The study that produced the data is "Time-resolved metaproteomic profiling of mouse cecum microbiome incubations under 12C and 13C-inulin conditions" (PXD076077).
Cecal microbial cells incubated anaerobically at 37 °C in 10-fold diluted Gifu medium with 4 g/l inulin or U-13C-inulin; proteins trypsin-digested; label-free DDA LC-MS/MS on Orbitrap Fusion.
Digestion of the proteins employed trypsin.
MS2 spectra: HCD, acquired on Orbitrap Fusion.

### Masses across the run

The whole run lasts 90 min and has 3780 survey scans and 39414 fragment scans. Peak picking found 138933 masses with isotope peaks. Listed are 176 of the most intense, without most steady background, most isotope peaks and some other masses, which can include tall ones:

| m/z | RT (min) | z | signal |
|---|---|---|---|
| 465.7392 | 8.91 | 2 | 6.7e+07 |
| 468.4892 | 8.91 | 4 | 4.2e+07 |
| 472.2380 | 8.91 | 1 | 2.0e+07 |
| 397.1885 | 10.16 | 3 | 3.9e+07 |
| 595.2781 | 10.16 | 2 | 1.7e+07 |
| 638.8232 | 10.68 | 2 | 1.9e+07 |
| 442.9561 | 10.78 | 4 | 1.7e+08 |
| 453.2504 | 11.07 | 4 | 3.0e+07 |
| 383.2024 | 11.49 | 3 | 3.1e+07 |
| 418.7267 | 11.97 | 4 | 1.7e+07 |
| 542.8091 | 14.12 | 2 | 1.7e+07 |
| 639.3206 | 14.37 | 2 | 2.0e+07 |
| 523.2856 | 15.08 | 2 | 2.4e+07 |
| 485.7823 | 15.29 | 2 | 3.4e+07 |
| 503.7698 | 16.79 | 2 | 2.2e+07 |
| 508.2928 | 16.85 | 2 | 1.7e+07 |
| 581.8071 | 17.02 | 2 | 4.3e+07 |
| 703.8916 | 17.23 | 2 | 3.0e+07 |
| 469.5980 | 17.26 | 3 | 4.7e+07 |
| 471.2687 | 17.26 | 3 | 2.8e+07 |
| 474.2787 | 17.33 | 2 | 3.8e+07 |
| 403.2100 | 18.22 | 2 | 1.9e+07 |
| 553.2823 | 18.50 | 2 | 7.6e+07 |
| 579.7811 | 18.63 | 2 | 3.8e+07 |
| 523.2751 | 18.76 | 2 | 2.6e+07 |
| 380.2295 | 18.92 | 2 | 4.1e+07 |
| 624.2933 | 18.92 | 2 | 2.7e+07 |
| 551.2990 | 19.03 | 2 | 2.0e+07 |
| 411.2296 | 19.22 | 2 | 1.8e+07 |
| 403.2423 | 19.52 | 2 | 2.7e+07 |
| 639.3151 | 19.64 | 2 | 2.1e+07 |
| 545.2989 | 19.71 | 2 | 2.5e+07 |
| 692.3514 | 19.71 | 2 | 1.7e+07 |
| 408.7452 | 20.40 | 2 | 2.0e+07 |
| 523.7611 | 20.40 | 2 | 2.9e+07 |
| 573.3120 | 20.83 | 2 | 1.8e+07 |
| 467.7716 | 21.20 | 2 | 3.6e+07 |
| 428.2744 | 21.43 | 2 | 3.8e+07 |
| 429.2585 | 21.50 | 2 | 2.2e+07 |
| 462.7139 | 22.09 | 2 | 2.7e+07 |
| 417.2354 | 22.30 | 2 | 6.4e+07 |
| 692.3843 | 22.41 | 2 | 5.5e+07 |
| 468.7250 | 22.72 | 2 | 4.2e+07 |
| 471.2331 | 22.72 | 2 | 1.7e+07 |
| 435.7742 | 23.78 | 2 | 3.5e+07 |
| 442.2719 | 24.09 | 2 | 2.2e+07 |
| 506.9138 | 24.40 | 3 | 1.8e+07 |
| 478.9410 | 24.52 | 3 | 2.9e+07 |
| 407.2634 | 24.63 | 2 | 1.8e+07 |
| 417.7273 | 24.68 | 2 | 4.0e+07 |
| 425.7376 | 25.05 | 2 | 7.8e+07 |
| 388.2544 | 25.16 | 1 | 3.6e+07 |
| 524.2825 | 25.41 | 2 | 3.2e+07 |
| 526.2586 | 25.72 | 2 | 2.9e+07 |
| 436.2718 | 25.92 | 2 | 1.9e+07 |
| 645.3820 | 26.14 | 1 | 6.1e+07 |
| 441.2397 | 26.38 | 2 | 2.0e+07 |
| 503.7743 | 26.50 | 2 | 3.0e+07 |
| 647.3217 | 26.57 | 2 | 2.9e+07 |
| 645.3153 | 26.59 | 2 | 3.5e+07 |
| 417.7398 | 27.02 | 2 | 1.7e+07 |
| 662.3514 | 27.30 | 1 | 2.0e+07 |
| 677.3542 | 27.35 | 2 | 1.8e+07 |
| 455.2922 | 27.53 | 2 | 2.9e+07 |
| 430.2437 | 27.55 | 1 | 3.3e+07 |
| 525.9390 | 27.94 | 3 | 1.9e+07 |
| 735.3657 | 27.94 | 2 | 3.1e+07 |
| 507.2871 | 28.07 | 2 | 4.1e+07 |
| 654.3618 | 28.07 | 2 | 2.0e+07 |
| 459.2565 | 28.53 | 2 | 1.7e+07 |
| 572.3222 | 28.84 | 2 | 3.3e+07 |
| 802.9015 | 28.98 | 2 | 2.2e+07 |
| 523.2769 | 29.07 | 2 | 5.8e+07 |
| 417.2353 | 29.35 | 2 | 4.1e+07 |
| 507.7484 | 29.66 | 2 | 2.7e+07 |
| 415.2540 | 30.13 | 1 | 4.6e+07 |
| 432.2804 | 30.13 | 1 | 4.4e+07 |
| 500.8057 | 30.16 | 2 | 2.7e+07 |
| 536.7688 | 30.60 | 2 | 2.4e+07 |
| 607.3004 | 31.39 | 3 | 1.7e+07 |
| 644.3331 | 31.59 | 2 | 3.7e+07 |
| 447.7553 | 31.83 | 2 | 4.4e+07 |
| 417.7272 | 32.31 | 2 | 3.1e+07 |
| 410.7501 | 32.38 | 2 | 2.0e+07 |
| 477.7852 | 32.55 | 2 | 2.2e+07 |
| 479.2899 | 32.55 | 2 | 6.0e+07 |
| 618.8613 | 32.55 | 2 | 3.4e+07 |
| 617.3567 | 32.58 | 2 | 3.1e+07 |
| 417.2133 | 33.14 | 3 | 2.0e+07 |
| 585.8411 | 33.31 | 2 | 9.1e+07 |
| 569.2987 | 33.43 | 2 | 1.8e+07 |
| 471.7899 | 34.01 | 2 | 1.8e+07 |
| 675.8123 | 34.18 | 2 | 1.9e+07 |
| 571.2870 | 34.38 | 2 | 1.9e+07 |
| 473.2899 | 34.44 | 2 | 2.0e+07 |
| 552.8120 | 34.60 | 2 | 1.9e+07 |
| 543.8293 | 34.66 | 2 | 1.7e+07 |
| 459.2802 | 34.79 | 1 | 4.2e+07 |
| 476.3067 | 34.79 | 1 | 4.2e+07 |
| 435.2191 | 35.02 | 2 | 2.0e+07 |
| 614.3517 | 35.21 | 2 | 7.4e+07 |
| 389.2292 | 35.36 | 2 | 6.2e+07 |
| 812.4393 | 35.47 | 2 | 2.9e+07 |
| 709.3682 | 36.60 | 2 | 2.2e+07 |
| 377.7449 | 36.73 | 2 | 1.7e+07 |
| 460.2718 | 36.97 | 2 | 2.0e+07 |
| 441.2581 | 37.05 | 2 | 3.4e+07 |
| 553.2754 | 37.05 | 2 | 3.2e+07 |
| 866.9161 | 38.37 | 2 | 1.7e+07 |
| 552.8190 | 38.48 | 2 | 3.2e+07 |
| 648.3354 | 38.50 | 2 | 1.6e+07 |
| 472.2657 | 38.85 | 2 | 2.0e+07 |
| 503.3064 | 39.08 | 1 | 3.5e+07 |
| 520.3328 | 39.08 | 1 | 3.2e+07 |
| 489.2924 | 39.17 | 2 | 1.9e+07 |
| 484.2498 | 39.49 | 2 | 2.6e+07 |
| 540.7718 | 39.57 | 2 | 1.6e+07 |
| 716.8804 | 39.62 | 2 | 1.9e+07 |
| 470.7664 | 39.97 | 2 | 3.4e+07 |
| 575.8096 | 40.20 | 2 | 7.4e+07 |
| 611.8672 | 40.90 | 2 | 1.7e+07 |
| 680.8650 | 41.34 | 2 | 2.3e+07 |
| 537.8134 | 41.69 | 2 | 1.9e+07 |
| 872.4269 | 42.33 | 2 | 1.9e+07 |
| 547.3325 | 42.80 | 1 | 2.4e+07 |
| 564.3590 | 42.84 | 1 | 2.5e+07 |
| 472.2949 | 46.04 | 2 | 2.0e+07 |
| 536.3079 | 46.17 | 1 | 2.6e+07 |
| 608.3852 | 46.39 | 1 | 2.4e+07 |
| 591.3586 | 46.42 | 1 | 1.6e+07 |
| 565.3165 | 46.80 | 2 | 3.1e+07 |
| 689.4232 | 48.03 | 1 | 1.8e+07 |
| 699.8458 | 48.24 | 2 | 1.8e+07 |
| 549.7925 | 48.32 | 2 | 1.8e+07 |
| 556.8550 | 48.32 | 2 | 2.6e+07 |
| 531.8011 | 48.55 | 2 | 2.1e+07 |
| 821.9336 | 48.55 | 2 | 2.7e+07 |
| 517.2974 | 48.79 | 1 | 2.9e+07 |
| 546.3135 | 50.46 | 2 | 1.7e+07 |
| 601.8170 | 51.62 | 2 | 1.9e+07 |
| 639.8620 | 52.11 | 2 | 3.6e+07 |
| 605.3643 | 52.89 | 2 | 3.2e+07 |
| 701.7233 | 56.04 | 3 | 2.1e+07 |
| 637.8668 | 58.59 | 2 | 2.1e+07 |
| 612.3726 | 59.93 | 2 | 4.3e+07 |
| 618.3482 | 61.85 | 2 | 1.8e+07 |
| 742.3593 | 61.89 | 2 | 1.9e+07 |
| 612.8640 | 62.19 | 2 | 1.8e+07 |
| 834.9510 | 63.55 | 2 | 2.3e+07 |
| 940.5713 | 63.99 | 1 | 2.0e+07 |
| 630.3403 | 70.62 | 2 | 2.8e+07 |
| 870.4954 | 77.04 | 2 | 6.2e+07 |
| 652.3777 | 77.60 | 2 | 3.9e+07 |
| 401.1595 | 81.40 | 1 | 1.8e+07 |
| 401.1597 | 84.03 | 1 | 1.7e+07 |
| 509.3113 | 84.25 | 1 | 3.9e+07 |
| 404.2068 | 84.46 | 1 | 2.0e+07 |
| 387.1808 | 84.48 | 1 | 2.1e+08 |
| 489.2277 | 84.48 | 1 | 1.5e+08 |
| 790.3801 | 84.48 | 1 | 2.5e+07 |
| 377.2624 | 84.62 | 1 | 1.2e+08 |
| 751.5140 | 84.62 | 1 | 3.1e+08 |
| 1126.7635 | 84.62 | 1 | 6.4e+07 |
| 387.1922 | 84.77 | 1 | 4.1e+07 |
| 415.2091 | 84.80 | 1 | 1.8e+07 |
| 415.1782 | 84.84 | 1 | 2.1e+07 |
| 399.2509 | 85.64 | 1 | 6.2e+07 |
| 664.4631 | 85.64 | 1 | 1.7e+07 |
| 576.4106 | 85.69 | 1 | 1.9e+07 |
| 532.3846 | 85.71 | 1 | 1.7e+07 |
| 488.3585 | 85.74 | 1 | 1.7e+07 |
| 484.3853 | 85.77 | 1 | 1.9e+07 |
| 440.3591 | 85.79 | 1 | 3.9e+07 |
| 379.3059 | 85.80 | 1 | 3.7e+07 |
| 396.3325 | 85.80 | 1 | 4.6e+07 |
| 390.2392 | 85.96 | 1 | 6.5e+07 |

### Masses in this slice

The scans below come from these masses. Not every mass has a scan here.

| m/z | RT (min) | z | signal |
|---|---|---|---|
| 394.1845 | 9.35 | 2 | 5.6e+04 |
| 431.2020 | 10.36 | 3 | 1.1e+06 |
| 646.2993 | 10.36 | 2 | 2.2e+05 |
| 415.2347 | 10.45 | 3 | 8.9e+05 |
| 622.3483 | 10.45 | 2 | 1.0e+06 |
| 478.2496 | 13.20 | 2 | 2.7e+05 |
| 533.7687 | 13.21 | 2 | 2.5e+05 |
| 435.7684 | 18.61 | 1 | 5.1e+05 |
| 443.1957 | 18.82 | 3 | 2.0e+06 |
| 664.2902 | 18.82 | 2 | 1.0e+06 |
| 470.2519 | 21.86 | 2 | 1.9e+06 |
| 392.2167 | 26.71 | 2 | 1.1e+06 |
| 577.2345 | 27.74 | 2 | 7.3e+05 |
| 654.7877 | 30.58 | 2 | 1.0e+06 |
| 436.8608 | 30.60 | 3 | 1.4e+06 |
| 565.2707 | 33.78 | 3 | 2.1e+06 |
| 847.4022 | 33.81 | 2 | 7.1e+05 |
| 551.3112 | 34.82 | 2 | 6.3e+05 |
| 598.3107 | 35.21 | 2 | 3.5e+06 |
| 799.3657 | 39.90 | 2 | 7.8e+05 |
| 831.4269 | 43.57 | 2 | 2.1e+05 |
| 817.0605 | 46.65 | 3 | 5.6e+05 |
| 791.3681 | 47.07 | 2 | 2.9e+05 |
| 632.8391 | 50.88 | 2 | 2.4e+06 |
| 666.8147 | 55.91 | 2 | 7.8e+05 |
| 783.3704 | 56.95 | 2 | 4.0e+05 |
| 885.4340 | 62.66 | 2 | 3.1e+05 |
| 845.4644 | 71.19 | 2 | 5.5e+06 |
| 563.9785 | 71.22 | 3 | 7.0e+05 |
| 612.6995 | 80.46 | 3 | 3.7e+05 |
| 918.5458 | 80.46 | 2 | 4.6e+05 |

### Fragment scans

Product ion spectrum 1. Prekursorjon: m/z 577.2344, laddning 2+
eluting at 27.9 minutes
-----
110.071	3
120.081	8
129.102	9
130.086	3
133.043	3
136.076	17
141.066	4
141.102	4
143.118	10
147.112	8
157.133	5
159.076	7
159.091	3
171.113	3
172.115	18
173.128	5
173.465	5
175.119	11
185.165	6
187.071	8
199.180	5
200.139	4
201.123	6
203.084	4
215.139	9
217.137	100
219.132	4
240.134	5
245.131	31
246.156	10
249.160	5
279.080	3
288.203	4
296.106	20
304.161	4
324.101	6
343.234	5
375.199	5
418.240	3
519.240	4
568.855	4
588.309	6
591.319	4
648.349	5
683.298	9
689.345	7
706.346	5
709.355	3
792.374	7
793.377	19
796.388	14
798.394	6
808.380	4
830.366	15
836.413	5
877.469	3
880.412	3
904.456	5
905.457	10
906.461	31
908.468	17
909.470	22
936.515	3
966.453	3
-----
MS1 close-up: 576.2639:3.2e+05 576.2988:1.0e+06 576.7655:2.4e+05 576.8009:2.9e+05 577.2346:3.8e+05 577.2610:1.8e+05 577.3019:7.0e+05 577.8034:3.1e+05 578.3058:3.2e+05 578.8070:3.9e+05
Possible identities:
1) C(cam)YFSYEER, probability 98%
Fragment matches:
  175.119 y1
  304.161 y2
  683.298 y5
  830.366 y6
  324.101 b2
  133.043 a1
  296.106 a2
  120.081 F immonium
  136.076 Y immonium

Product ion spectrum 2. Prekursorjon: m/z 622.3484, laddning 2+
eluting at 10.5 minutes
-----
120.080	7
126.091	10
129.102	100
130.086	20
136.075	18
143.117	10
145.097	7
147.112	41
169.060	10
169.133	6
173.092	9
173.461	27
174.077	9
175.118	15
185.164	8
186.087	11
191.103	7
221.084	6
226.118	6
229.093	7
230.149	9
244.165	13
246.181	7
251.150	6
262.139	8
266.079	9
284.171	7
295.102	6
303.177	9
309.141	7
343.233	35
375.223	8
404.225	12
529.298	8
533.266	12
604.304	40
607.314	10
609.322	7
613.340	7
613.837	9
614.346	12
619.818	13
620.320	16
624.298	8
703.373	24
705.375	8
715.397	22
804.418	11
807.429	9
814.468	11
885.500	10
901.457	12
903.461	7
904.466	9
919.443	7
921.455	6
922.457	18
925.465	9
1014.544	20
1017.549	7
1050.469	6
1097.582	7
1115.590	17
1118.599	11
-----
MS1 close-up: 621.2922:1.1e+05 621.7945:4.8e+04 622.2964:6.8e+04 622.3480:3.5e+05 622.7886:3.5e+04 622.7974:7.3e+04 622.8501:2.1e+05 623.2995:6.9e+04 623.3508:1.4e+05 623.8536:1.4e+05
Possible identities:
1) KTLPVNTDVEK, probability 98%
Fragment matches:
  147.112 y1
  375.223 y3
  901.457 y8
  1014.544 y9
  1115.590 y10
  230.149 b2
  343.233 b3
  1097.582 b10
  129.102 y1-H2O
  130.086 y1-NH3
  613.340 p-H2O²⁺
  613.837 p-NH3²⁺

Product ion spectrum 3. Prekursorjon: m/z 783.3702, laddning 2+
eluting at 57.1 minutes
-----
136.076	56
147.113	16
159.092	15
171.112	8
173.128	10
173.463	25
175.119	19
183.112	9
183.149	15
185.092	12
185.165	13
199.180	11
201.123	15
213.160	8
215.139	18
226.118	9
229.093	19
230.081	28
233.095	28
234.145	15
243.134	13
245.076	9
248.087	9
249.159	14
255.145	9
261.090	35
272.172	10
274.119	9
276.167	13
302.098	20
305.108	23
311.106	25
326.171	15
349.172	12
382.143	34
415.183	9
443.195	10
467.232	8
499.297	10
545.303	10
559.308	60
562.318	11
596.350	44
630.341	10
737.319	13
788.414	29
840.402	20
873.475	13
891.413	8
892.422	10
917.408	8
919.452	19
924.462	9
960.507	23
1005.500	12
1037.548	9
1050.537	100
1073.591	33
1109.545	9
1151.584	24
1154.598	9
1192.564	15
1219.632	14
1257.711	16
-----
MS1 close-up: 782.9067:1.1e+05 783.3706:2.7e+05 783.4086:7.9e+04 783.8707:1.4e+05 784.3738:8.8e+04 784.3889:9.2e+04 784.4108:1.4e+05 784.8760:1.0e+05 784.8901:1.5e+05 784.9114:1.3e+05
Possible identities:
1) EMISWMGTAPIDSK, probability 99%
Fragment matches:
  147.113 y1
  234.145 y2
  349.172 y3
  559.308 y5
  630.341 y6
  788.414 y8
  919.452 y9
  1192.564 y11
  261.090 b2
  443.195 b4-H2O
  233.095 a2
  326.171 internal PID
  159.092 W immonium

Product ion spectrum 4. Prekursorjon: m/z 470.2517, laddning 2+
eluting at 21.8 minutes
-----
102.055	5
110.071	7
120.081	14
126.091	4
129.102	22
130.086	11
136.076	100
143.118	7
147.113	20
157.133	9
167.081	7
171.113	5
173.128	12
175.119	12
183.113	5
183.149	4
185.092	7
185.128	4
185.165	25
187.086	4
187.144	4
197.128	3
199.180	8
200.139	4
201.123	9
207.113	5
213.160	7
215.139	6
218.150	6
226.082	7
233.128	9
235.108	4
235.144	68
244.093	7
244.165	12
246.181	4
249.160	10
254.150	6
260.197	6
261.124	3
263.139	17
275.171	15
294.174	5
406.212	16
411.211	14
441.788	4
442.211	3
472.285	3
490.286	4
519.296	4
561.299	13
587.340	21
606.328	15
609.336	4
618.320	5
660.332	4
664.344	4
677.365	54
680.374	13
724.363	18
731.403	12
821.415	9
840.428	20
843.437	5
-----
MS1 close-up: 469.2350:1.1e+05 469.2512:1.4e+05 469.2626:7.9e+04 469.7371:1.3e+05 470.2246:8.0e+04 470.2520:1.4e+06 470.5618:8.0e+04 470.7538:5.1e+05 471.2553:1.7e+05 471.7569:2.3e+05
Possible identities:
1) VYASIMGAK, probability 99%
Fragment matches:
  147.113 y1
  218.150 y2
  275.171 y3
  406.212 y4
  519.296 y5
  606.328 y6
  677.365 y7
  840.428 y8
  263.139 b2
  129.102 y1-H2O
  130.086 y1-NH3
  200.139 y2-H2O
  201.123 y2-NH3
  660.332 y7-NH3
  235.144 a2
  207.113 internal YA-CO
  235.108 internal YA
  136.076 Y immonium

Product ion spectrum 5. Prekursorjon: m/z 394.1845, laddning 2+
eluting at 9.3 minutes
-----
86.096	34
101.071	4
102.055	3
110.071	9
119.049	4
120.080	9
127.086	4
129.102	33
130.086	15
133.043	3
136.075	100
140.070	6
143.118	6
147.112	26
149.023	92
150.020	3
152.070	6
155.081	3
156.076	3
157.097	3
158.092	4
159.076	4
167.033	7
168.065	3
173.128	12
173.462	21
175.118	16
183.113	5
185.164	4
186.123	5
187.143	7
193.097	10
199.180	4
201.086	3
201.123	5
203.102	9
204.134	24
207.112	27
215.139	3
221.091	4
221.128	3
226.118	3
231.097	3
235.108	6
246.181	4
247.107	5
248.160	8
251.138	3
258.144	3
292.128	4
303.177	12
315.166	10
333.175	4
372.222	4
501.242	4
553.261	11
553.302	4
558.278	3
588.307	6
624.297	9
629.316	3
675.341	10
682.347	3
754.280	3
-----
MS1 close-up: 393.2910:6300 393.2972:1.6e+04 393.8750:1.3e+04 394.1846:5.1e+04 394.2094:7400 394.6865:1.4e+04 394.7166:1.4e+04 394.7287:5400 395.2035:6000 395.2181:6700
Possible identities:
1) YAGYEGK, probability 99%
Fragment matches:
  147.112 y1
  204.134 y2
  333.175 y3
  553.261 y5
  624.297 y6
  235.108 b2
  292.128 b3
  129.102 y1-H2O
  130.086 y1-NH3
  186.123 y2-H2O
  315.166 y3-H2O
  207.112 a2
  102.055 E immonium
  136.075 Y immonium

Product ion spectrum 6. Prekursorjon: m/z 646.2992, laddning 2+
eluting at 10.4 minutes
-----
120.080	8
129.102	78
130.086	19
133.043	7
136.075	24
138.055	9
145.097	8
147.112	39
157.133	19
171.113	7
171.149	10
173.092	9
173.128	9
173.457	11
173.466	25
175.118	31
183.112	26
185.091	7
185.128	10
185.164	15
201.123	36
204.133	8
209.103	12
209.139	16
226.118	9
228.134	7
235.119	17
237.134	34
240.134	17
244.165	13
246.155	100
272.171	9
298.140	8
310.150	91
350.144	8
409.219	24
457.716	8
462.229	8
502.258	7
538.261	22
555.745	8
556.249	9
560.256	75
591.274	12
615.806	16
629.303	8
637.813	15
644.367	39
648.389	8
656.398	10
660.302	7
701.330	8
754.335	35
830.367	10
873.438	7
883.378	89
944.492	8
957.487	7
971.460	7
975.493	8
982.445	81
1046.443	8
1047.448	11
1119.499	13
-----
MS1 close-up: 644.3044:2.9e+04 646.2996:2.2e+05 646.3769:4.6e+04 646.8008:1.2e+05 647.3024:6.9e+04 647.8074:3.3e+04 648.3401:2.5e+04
Possible identities:
1) TAHVEYETDAR, probability 99%
Fragment matches:
  175.118 y1
  246.155 y2
  462.229 y4
  591.274 y5
  754.335 y6
  883.378 y7
  982.445 y8
  1119.499 y9
  560.256 y9²⁺
  173.092 b2
  310.150 b3
  409.219 b4
  538.261 b5
  701.330 b6
  830.367 b7
  1046.443 b9
  145.097 a2
  209.103 internal AH
  209.139 internal HV-CO
  237.134 internal HV
  136.075 Y immonium

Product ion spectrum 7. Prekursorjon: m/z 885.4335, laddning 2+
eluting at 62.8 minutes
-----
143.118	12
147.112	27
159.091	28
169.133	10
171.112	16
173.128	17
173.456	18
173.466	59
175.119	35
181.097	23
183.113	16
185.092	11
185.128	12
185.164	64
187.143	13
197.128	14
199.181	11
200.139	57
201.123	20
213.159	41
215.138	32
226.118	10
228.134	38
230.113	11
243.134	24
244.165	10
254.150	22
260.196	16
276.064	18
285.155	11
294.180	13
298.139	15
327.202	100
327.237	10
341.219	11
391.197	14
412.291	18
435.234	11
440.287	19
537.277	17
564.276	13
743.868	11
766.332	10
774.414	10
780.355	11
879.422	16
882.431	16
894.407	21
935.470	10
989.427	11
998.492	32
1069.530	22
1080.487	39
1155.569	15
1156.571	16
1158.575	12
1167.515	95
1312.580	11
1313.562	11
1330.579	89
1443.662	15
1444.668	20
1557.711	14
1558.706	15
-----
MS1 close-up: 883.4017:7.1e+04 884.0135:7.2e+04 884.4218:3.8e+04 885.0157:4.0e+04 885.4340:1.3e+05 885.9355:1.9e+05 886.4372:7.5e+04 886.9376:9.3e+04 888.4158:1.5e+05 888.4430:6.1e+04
Possible identities:
1) VINIYSWNNEFSQR, probability 99%
Fragment matches:
  175.119 y1
  537.277 y4
  780.355 y6
  894.407 y7
  1080.487 y8
  1167.515 y9
  1330.579 y10
  1443.662 y11
  1557.711 y12
  213.159 b2
  327.202 b3
  440.287 b4
  1312.580 y10-H2O
  1313.562 y10-NH3
  185.164 a2
  412.291 a4
  200.139 internal IN-CO
  228.134 internal IN
  341.219 internal INI
  391.197 internal NIY
  159.091 W immonium
  1444.668 y11 iso1
  1558.706 y12 iso1

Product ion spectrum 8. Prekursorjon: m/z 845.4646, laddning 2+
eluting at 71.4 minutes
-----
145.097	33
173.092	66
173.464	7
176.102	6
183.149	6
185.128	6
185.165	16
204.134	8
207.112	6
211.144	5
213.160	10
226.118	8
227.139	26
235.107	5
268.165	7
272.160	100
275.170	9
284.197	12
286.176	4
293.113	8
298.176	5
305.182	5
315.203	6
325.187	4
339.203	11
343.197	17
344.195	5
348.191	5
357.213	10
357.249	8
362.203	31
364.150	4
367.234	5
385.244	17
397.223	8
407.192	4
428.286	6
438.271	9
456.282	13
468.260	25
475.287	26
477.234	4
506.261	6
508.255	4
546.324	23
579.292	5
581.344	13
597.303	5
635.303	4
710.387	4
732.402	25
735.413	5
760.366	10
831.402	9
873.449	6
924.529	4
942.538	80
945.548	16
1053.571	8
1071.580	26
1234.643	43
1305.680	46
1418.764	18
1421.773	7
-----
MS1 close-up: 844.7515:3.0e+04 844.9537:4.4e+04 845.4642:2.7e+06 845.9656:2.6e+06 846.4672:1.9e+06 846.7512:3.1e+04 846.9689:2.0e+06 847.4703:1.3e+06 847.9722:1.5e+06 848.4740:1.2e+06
Possible identities:
1) TAVIAYEPIWAIGTGK, probability 99%
Fragment matches:
  204.134 y2
  305.182 y3
  362.203 y4
  475.287 y5
  546.324 y6
  732.402 y7
  942.538 y9
  1071.580 y10
  1234.643 y11
  1305.680 y12
  1418.764 y13
  173.092 b2
  272.160 b3
  385.244 b4
  456.282 b5
  344.195 y4-H2O
  924.529 y9-H2O
  1053.571 y10-H2O
  367.234 b4-H2O
  438.271 b5-H2O
  145.097 a2
  357.249 a4
  428.286 a5
  183.149 internal PI-CO
  185.128 internal IA
  185.165 internal VI-CO
  207.112 internal AY-CO
  211.144 internal PI
  213.160 internal VI
  235.107 internal AY
  284.197 internal AVI
  293.113 internal YE
  343.197 internal AIGT
  348.191 internal IAY
  364.150 internal AYE
  397.223 internal PIW
  468.260 internal PIWA
  477.234 internal IAYE
  581.344 internal PIWAI

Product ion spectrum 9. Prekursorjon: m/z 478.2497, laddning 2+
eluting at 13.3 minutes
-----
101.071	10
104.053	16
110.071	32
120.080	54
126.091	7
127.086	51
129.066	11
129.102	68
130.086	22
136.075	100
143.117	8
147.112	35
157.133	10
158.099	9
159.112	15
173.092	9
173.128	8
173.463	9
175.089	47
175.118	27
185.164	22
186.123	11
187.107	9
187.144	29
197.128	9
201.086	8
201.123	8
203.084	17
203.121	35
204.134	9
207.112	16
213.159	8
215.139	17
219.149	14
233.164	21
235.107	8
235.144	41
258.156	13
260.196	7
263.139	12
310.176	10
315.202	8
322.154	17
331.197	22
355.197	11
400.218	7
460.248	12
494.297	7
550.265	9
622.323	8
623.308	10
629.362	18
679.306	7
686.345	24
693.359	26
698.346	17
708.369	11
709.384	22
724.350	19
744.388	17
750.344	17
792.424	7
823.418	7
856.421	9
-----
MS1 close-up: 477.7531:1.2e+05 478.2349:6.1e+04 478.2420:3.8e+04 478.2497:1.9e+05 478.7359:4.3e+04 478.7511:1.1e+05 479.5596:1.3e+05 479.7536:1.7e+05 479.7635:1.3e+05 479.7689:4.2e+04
Relative to scan 4, this peptide measures about 16.00 Da heavier. Shared peaks include scan 4's b2 and y1. Moved by the same mass: that scan's y6 to 622.323, y7 to 693.359, y8 to 856.421.
Possible identities:
1) VYASIM(ox)GAK, probability 98%
Fragment matches:
  147.112 y1
  622.323 y6
  693.359 y7
  856.421 y8
  263.139 b2
  129.102 y1-H2O
  130.086 y1-NH3
  201.123 y2-NH3
  629.362 y7-CH4SO
  792.424 y8-CH4SO
  235.144 a2
  104.053 M immonium
  136.075 Y immonium

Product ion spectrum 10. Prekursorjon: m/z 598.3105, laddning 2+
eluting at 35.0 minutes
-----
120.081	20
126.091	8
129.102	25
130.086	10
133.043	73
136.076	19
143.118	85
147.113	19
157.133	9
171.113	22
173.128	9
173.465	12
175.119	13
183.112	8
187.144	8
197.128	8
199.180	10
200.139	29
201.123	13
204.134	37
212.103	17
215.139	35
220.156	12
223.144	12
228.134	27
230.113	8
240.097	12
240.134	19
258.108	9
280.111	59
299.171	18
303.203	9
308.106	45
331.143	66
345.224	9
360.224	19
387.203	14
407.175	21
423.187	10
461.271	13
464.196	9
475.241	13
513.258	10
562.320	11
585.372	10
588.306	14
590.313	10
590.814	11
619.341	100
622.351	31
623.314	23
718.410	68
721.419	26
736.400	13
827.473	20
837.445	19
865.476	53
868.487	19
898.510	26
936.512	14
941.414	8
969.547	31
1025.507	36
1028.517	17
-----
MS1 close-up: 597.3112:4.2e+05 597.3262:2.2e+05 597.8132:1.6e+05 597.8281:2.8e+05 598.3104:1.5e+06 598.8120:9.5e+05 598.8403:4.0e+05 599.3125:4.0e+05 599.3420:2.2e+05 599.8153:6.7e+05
Possible identities:
1) QEVTIYDVAR via the M+2 peak, probability 80%
Fragment matches:
  175.119 y1
  345.224 y3
  623.314 y5
  736.400 y6
  837.445 y7
  936.512 y8
  258.108 b2
  240.097 b2-H2O
  230.113 a2
  588.306 p-H2O²⁺
  136.076 Y immonium

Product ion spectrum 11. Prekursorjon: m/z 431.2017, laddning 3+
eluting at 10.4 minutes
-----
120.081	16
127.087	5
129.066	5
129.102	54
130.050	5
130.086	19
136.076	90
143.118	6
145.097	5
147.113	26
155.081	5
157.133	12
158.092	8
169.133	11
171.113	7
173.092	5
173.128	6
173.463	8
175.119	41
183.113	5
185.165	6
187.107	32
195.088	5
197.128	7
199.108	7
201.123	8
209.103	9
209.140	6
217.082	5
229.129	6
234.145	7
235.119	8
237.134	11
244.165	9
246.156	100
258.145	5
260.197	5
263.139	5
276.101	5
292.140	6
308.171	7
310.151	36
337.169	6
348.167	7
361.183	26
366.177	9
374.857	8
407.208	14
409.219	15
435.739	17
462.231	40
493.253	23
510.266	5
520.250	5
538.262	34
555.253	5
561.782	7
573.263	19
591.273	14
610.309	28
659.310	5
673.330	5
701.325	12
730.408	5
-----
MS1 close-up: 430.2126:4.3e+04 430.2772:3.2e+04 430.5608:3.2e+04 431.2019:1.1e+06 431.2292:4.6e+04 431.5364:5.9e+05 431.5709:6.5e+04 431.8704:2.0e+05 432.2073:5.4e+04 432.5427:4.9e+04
Same neutral mass as scan 6, in a different charge state and at about the same time. Recurring here: that scan's b3, b4, b5, b6, y1, y2, y4 and y5.
Possible identities:
1) TAHVEYETDAR, probability 99%
Fragment matches:
  175.119 y1
  246.156 y2
  361.183 y3
  462.231 y4
  591.273 y5
  173.092 b2
  310.151 b3
  409.219 b4
  538.262 b5
  701.325 b6
  158.092 y1-NH3
  229.129 y2-NH3
  573.263 y5-H2O
  155.081 b2-H2O
  292.140 b3-H2O
  520.250 b5-H2O
  145.097 a2
  510.266 a5
  673.330 a6
  209.103 internal AH
  209.140 internal HV-CO
  217.082 internal TD
  237.134 internal HV
  308.171 internal AHV
  348.167 internal HVE-H2O
  366.177 internal HVE
  136.076 Y immonium

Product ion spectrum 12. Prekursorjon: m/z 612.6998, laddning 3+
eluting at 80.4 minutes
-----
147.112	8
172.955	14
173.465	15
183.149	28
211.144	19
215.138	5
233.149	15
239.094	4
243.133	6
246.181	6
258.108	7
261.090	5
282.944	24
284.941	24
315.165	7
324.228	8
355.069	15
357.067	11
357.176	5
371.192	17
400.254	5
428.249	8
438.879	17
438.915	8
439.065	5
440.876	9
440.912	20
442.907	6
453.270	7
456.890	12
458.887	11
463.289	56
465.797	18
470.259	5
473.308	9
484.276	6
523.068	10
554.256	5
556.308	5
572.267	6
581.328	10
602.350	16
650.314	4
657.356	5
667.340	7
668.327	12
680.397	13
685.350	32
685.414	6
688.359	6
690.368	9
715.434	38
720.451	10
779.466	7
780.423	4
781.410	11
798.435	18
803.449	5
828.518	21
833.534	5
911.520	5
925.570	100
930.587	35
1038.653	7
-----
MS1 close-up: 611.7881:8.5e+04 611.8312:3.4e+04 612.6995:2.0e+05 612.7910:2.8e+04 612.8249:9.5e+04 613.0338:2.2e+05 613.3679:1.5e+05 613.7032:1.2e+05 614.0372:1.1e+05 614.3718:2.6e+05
Possible identities:
1) ISNIQEILPLLEQVVK, probability 99%
Fragment matches:
  147.112 y1
  246.181 y2
  473.308 y4
  602.350 y5
  715.434 y6
  828.518 y7
  925.570 y8
  463.289 y8²⁺
  1038.653 y9
  315.165 b3
  428.249 b4
  556.308 b5
  685.350 b6
  798.435 b7
  911.520 b8
  667.340 b6-H2O
  668.327 b6-NH3
  780.423 b7-H2O
  781.410 b7-NH3
  400.254 a4
  657.356 a6
  183.149 internal LP-CO
  211.144 internal LP
  215.138 internal EI-CO
  243.133 internal EI
  258.108 internal QE
  324.228 internal ILP
  357.176 internal EQV
  371.192 internal IQE
  453.270 internal EILP
  470.259 internal LEQV
  484.276 internal IQEI
  581.328 internal PLLEQ
  680.397 internal PLLEQV

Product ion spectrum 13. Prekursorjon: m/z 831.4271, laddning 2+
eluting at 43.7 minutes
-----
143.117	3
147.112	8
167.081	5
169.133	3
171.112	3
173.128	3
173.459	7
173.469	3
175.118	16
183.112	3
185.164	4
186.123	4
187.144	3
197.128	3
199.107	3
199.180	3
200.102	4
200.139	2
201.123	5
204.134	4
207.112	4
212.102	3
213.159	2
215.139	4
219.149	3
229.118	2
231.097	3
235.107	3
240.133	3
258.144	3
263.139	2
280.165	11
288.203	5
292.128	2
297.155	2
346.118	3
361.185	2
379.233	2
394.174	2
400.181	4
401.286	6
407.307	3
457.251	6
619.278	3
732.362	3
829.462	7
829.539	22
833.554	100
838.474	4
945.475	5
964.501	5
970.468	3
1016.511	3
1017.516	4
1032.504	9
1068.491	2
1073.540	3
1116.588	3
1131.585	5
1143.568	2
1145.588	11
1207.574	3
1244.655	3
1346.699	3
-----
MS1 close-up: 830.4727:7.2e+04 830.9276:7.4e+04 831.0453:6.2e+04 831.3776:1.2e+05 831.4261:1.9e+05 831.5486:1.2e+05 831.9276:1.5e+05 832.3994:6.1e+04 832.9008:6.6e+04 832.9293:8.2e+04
Possible identities:
1) TSQTVLSNVINDTNR, probability 90%
Fragment matches:
  175.118 y1
  619.278 y5
  732.362 y6
  945.475 y8
  1032.504 y9
  1145.588 y10
  1244.655 y11
  400.181 b4-H2O

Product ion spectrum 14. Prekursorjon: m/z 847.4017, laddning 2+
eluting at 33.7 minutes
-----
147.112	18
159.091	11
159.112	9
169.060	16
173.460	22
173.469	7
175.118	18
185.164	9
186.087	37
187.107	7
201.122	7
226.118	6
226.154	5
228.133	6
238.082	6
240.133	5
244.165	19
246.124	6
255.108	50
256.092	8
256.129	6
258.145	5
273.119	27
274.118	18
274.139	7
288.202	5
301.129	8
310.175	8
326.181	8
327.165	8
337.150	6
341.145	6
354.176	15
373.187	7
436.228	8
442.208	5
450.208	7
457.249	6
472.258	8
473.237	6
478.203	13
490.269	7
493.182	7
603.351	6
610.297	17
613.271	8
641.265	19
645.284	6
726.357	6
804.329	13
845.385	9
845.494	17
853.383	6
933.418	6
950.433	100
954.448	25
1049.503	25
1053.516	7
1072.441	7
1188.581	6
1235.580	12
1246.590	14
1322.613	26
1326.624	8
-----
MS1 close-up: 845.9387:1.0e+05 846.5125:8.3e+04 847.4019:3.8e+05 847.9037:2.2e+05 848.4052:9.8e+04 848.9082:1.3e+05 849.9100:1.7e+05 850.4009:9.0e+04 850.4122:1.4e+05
Possible identities:
1) GQSVSWVPNEHYYK, probability 99%
Fragment matches:
  147.112 y1
  310.175 y2
  473.237 y3
  610.297 y4
  853.383 y6
  950.433 y7
  1049.503 y8
  1235.580 y9
  1322.613 y10
  186.087 b2
  273.119 b3
  169.060 b2-NH3
  255.108 b3-H2O
  256.092 b3-NH3
  354.176 b4-H2O
  726.357 b7-H2O
  159.112 internal SV-CO
  187.107 internal SV
  246.124 internal SW-CO
  256.129 internal SVS-H2O
  274.118 internal SW
  274.139 internal SVS
  301.129 internal HY
  341.145 internal PNE
  373.187 internal VSW
  478.203 internal PNEH
  641.265 internal PNEHY
  804.329 internal PNEHYY
  159.091 W immonium

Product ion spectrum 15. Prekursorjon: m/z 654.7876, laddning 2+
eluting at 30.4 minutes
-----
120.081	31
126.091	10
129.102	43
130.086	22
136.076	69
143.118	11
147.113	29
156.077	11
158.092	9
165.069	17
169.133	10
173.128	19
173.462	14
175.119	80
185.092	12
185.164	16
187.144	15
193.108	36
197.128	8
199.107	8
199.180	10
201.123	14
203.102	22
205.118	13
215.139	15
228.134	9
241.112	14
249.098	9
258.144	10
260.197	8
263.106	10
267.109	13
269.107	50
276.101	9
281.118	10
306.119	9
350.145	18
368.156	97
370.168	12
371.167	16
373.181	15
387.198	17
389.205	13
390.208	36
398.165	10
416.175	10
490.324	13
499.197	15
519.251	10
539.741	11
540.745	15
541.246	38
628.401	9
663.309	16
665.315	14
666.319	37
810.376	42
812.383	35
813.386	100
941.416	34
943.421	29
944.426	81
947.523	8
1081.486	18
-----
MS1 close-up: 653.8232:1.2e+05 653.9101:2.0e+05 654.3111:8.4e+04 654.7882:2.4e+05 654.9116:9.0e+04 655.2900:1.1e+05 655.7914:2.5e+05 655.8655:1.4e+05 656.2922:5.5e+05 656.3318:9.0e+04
Possible identities:
1) TEHMFFEPDR, probability 99%
Fragment matches:
  175.119 y1
  387.198 y3
  663.309 y5
  810.376 y6
  941.416 y7
  539.741 y8²⁺
  368.156 b3
  499.197 b4
  158.092 y1-NH3
  370.168 y3-NH3
  350.145 b3-H2O
  203.102 a2
  416.175 internal HMF
  120.081 F immonium

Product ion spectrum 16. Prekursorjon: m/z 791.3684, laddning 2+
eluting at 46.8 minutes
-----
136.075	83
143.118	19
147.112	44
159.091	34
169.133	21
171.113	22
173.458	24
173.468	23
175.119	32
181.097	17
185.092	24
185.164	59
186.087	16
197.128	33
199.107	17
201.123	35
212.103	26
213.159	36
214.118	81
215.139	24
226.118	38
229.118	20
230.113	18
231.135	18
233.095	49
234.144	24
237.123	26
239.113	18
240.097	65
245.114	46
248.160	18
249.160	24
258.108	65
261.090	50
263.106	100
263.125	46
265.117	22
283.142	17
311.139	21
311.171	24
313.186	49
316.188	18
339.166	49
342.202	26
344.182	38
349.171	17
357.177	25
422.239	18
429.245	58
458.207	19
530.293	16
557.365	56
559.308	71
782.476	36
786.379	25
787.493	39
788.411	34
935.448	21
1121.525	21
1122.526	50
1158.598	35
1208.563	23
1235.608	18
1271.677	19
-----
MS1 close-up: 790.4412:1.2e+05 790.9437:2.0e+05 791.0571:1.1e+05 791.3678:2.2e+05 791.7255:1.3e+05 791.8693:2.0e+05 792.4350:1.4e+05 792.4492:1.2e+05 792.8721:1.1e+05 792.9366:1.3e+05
Relative to scan 3, this peptide measures about 16.00 Da heavier. Shared peaks include scan 3's b2, y1, y2, y3, y5 and y8. Shifted by that mass: scan 3's y9 to 935.448, y11 to 1208.563.
Possible identities:
1) EMISWM(ox)GTAPIDSK, probability 99%
Fragment matches:
  147.112 y1
  234.144 y2
  349.171 y3
  559.308 y5
  788.411 y8
  935.448 y9
  1121.525 y10
  1208.563 y11
  261.090 b2
  233.095 a2
  159.091 W immonium

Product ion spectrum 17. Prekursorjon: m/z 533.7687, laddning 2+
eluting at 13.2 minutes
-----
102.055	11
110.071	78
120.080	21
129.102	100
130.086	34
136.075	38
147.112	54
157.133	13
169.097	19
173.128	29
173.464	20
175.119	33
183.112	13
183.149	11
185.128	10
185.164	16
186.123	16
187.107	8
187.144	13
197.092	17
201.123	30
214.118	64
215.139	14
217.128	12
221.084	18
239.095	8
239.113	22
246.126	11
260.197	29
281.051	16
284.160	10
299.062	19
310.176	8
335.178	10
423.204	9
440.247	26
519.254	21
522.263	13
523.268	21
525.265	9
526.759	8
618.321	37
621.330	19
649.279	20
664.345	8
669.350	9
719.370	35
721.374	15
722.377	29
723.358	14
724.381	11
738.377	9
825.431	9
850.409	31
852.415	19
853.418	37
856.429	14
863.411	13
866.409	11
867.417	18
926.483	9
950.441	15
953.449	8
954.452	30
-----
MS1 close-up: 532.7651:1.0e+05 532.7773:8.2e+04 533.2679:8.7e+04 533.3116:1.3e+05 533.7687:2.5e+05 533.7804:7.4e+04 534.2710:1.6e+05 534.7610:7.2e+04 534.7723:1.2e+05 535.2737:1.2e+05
Possible identities:
1) ISTLSEEER via the M+3 peak, probability 55%
2) TIERMMTGK, probability 5%
More than one peptide fits the precursor and some of the fragments.
Fragment matches under the best match:
  175.119 y1
  649.279 y5
  863.411 y7
  950.441 y8
  201.123 b2
  423.204 y7-H2O²⁺
  183.112 b2-H2O
  284.160 b3-H2O
  173.128 a2
  102.055 E immonium

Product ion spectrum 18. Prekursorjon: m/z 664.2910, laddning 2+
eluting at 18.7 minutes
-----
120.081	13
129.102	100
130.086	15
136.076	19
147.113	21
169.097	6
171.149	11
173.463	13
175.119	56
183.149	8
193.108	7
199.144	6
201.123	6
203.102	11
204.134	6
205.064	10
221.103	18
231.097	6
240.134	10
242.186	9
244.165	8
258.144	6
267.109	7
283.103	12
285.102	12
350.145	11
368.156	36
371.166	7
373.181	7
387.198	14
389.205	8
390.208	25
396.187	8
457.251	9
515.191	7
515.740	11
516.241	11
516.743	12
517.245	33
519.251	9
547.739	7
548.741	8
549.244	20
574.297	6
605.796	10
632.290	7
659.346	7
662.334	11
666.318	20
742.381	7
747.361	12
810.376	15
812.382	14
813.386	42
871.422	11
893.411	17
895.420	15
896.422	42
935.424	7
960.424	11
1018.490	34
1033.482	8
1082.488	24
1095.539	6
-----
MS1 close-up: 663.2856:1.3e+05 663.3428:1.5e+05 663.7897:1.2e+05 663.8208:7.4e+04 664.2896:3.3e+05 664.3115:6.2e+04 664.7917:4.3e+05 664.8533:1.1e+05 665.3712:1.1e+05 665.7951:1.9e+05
Possible identities:
1) TEHM(ox)FFEPDR via the M+3 peak, probability 99%
Fragment matches:
  175.119 y1
  387.198 y3
  516.241 y4
  810.376 y6
  547.739 y8²⁺
  231.097 b2
  368.156 b3
  515.191 b4
  893.411 y7-CH4SO
  515.740 y8-CH4SO²⁺
  350.145 b3-H2O
  203.102 a2
  120.081 F immonium
  517.245 y4 iso1

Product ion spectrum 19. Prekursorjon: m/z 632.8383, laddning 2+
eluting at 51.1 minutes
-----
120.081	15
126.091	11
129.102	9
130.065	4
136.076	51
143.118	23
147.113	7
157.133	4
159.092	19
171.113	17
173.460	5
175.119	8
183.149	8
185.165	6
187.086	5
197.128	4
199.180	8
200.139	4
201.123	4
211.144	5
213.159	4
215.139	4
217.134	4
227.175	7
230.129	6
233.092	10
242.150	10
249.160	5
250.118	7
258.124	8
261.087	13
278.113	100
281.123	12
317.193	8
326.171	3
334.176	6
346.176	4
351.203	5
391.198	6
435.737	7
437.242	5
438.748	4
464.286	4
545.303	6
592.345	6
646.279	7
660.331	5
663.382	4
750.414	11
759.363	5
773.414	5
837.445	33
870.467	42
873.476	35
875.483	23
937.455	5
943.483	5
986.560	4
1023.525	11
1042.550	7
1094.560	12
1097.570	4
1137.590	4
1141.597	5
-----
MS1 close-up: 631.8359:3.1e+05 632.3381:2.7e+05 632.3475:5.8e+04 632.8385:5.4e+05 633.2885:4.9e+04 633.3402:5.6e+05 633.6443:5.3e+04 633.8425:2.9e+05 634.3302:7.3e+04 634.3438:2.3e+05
Possible identities:
1) AVAWSSAGALGFK, probability 99%
Fragment matches:
  147.113 y1
  351.203 y3
  464.286 y4
  592.345 y6
  663.382 y7
  750.414 y8
  837.445 y9
  1023.525 y10
  1094.560 y11
  171.113 b2
  242.150 b3
  129.102 y1-H2O
  334.176 y3-NH3
  143.118 a2
  120.081 F immonium
  159.092 W immonium

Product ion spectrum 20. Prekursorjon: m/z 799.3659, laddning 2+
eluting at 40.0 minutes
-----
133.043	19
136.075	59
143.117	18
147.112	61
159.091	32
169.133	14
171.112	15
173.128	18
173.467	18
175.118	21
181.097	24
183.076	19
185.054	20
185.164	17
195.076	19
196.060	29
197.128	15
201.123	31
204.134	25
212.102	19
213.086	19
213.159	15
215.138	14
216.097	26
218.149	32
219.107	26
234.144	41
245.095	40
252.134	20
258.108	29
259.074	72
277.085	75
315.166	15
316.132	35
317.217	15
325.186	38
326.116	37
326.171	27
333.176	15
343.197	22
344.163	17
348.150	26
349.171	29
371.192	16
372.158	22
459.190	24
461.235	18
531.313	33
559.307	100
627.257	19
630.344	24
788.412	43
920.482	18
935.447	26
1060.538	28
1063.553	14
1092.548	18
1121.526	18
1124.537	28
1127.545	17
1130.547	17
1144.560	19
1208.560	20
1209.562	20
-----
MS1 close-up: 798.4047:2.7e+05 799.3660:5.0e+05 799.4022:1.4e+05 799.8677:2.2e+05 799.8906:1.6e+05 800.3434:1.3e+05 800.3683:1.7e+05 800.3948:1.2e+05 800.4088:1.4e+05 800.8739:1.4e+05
Against scan 16, the neutral mass is about 16.00 Da heavier. The peaks in common include that scan's y1, y2, y3, y5, y8, y9, y10 and y11. Shifted by that mass: scan 16's b2 to 277.085.
Possible identities:
1) EM(ox)ISWM(ox)GTAPIDSK, probability 99%
Fragment matches:
  147.112 y1
  234.144 y2
  349.171 y3
  559.307 y5
  630.344 y6
  788.412 y8
  935.447 y9
  1121.526 y10
  1208.560 y11
  277.085 b2
  1144.560 y11-CH4SO
  213.086 b2-CH4SO
  259.074 b2-H2O
  326.171 b3-CH4SO
  372.158 b3-H2O
  459.190 b4-H2O
  159.091 W immonium
  1209.562 y11 iso1

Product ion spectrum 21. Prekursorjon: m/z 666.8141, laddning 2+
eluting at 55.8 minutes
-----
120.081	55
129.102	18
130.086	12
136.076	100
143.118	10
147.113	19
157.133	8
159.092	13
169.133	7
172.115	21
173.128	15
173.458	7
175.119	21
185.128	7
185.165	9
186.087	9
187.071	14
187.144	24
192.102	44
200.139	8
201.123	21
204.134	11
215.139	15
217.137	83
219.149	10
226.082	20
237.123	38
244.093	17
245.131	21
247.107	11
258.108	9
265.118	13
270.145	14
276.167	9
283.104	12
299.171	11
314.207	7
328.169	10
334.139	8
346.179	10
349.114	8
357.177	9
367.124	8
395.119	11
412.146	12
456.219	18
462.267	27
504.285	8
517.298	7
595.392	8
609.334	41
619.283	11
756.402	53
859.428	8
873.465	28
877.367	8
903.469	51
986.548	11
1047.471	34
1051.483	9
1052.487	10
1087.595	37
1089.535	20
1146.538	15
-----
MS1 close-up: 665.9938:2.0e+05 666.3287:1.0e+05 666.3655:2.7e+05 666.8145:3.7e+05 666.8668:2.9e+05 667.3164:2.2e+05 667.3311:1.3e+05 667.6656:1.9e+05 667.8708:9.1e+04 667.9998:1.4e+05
Possible identities:
1) ENGEFFFSVTR, probability 99%
Fragment matches:
  175.119 y1
  276.167 y2
  462.267 y4
  609.334 y5
  756.402 y6
  903.469 y7
  1089.535 y9
  244.093 b2
  226.082 b2-H2O
  283.104 b3-H2O
  412.146 b4-H2O
  334.139 internal GEF
  120.081 F immonium
Likely interfering peptide: YTSSLANLVGLEEYHDGK/3 at m/z 665.99, with y1 147.113, y2 204.134, b2 265.118, y4 456.219, y5 619.283, y7 877.367, y9 1047.471, y10 1146.538

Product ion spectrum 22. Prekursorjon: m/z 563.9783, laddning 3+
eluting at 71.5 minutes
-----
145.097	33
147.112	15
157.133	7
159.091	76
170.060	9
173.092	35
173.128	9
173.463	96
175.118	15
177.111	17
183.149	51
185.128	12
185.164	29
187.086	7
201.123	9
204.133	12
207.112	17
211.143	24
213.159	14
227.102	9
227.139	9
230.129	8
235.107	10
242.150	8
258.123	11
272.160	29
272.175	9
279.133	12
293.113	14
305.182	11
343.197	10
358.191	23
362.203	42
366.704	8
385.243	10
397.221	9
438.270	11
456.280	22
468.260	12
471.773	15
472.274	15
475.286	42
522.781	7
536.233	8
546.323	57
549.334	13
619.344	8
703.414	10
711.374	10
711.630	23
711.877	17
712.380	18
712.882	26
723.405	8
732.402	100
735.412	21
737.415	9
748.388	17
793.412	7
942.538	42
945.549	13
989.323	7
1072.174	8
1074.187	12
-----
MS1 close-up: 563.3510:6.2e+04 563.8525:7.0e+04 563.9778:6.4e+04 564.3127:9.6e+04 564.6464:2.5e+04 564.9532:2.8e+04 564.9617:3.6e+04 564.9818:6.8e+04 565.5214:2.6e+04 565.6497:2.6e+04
Same neutral mass as scan 8, in a different charge state and at about the same time. Recurring here: that scan's b5, y2, y3, y4, y5, y6, y7 and y9.
Possible identities:
1) TAVIAYEPIWAIGTGK, probability 99%
Fragment matches:
  147.112 y1
  204.133 y2
  305.182 y3
  362.203 y4
  475.286 y5
  546.323 y6
  732.402 y7
  366.704 y7²⁺
  942.538 y9
  471.773 y9²⁺
  173.092 b2
  272.160 b3
  385.243 b4
  456.280 b5
  619.344 b6
  748.388 b7
  358.191 y7-NH3²⁺
  438.270 b5-H2O
  145.097 a2
  157.133 internal IA-CO
  183.149 internal PI-CO
  185.128 internal IA
  185.164 internal VI-CO
  207.112 internal AY-CO
  211.143 internal PI
  213.159 internal VI
  227.102 internal EP
  230.129 internal WA-CO
  235.107 internal AY
  242.150 internal AIG
  258.123 internal WA
  293.113 internal YE
  343.197 internal AIGT
  397.221 internal PIW
  468.260 internal PIWA
  159.091 W immonium
  472.274 y9²⁺ iso1

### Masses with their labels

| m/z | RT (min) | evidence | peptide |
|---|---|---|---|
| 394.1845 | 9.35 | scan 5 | YAGYEGK |
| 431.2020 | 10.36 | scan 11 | TAHVEYETDAR |
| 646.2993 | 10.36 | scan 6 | TAHVEYETDAR |
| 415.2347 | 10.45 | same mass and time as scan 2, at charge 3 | KTLPVNTDVEK |
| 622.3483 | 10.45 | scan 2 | KTLPVNTDVEK |
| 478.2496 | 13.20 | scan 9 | VYASIM(ox)GAK |
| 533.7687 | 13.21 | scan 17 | ISTLSEEER via the M+3 peak (uncertain) |
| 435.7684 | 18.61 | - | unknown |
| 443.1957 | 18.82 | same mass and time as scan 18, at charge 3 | TEHM(ox)FFEPDR via the M+3 peak |
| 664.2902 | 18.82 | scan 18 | TEHM(ox)FFEPDR via the M+3 peak |
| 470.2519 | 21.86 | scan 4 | VYASIMGAK |
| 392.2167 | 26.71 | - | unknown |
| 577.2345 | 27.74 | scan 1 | C(cam)YFSYEER |
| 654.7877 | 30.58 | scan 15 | TEHMFFEPDR |
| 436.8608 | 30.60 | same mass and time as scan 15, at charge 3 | TEHMFFEPDR |
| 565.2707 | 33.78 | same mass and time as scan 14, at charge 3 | GQSVSWVPNEHYYK |
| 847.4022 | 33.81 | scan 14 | GQSVSWVPNEHYYK |
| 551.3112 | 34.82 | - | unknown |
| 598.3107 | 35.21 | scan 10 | QEVTIYDVAR via the M+2 peak (uncertain) |
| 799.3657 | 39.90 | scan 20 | EM(ox)ISWM(ox)GTAPIDSK |
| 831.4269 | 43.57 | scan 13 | TSQTVLSNVINDTNR |
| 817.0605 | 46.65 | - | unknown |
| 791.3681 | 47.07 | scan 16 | EMISWM(ox)GTAPIDSK |
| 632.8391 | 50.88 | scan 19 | AVAWSSAGALGFK |
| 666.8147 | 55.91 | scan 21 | ENGEFFFSVTR |
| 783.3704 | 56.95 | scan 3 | EMISWMGTAPIDSK |
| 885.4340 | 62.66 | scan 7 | VINIYSWNNEFSQR |
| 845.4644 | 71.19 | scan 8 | TAVIAYEPIWAIGTGK |
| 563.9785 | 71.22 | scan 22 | TAVIAYEPIWAIGTGK |
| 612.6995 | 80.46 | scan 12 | ISNIQEILPLLEQVVK |
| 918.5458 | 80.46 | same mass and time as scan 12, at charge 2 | ISNIQEILPLLEQVVK |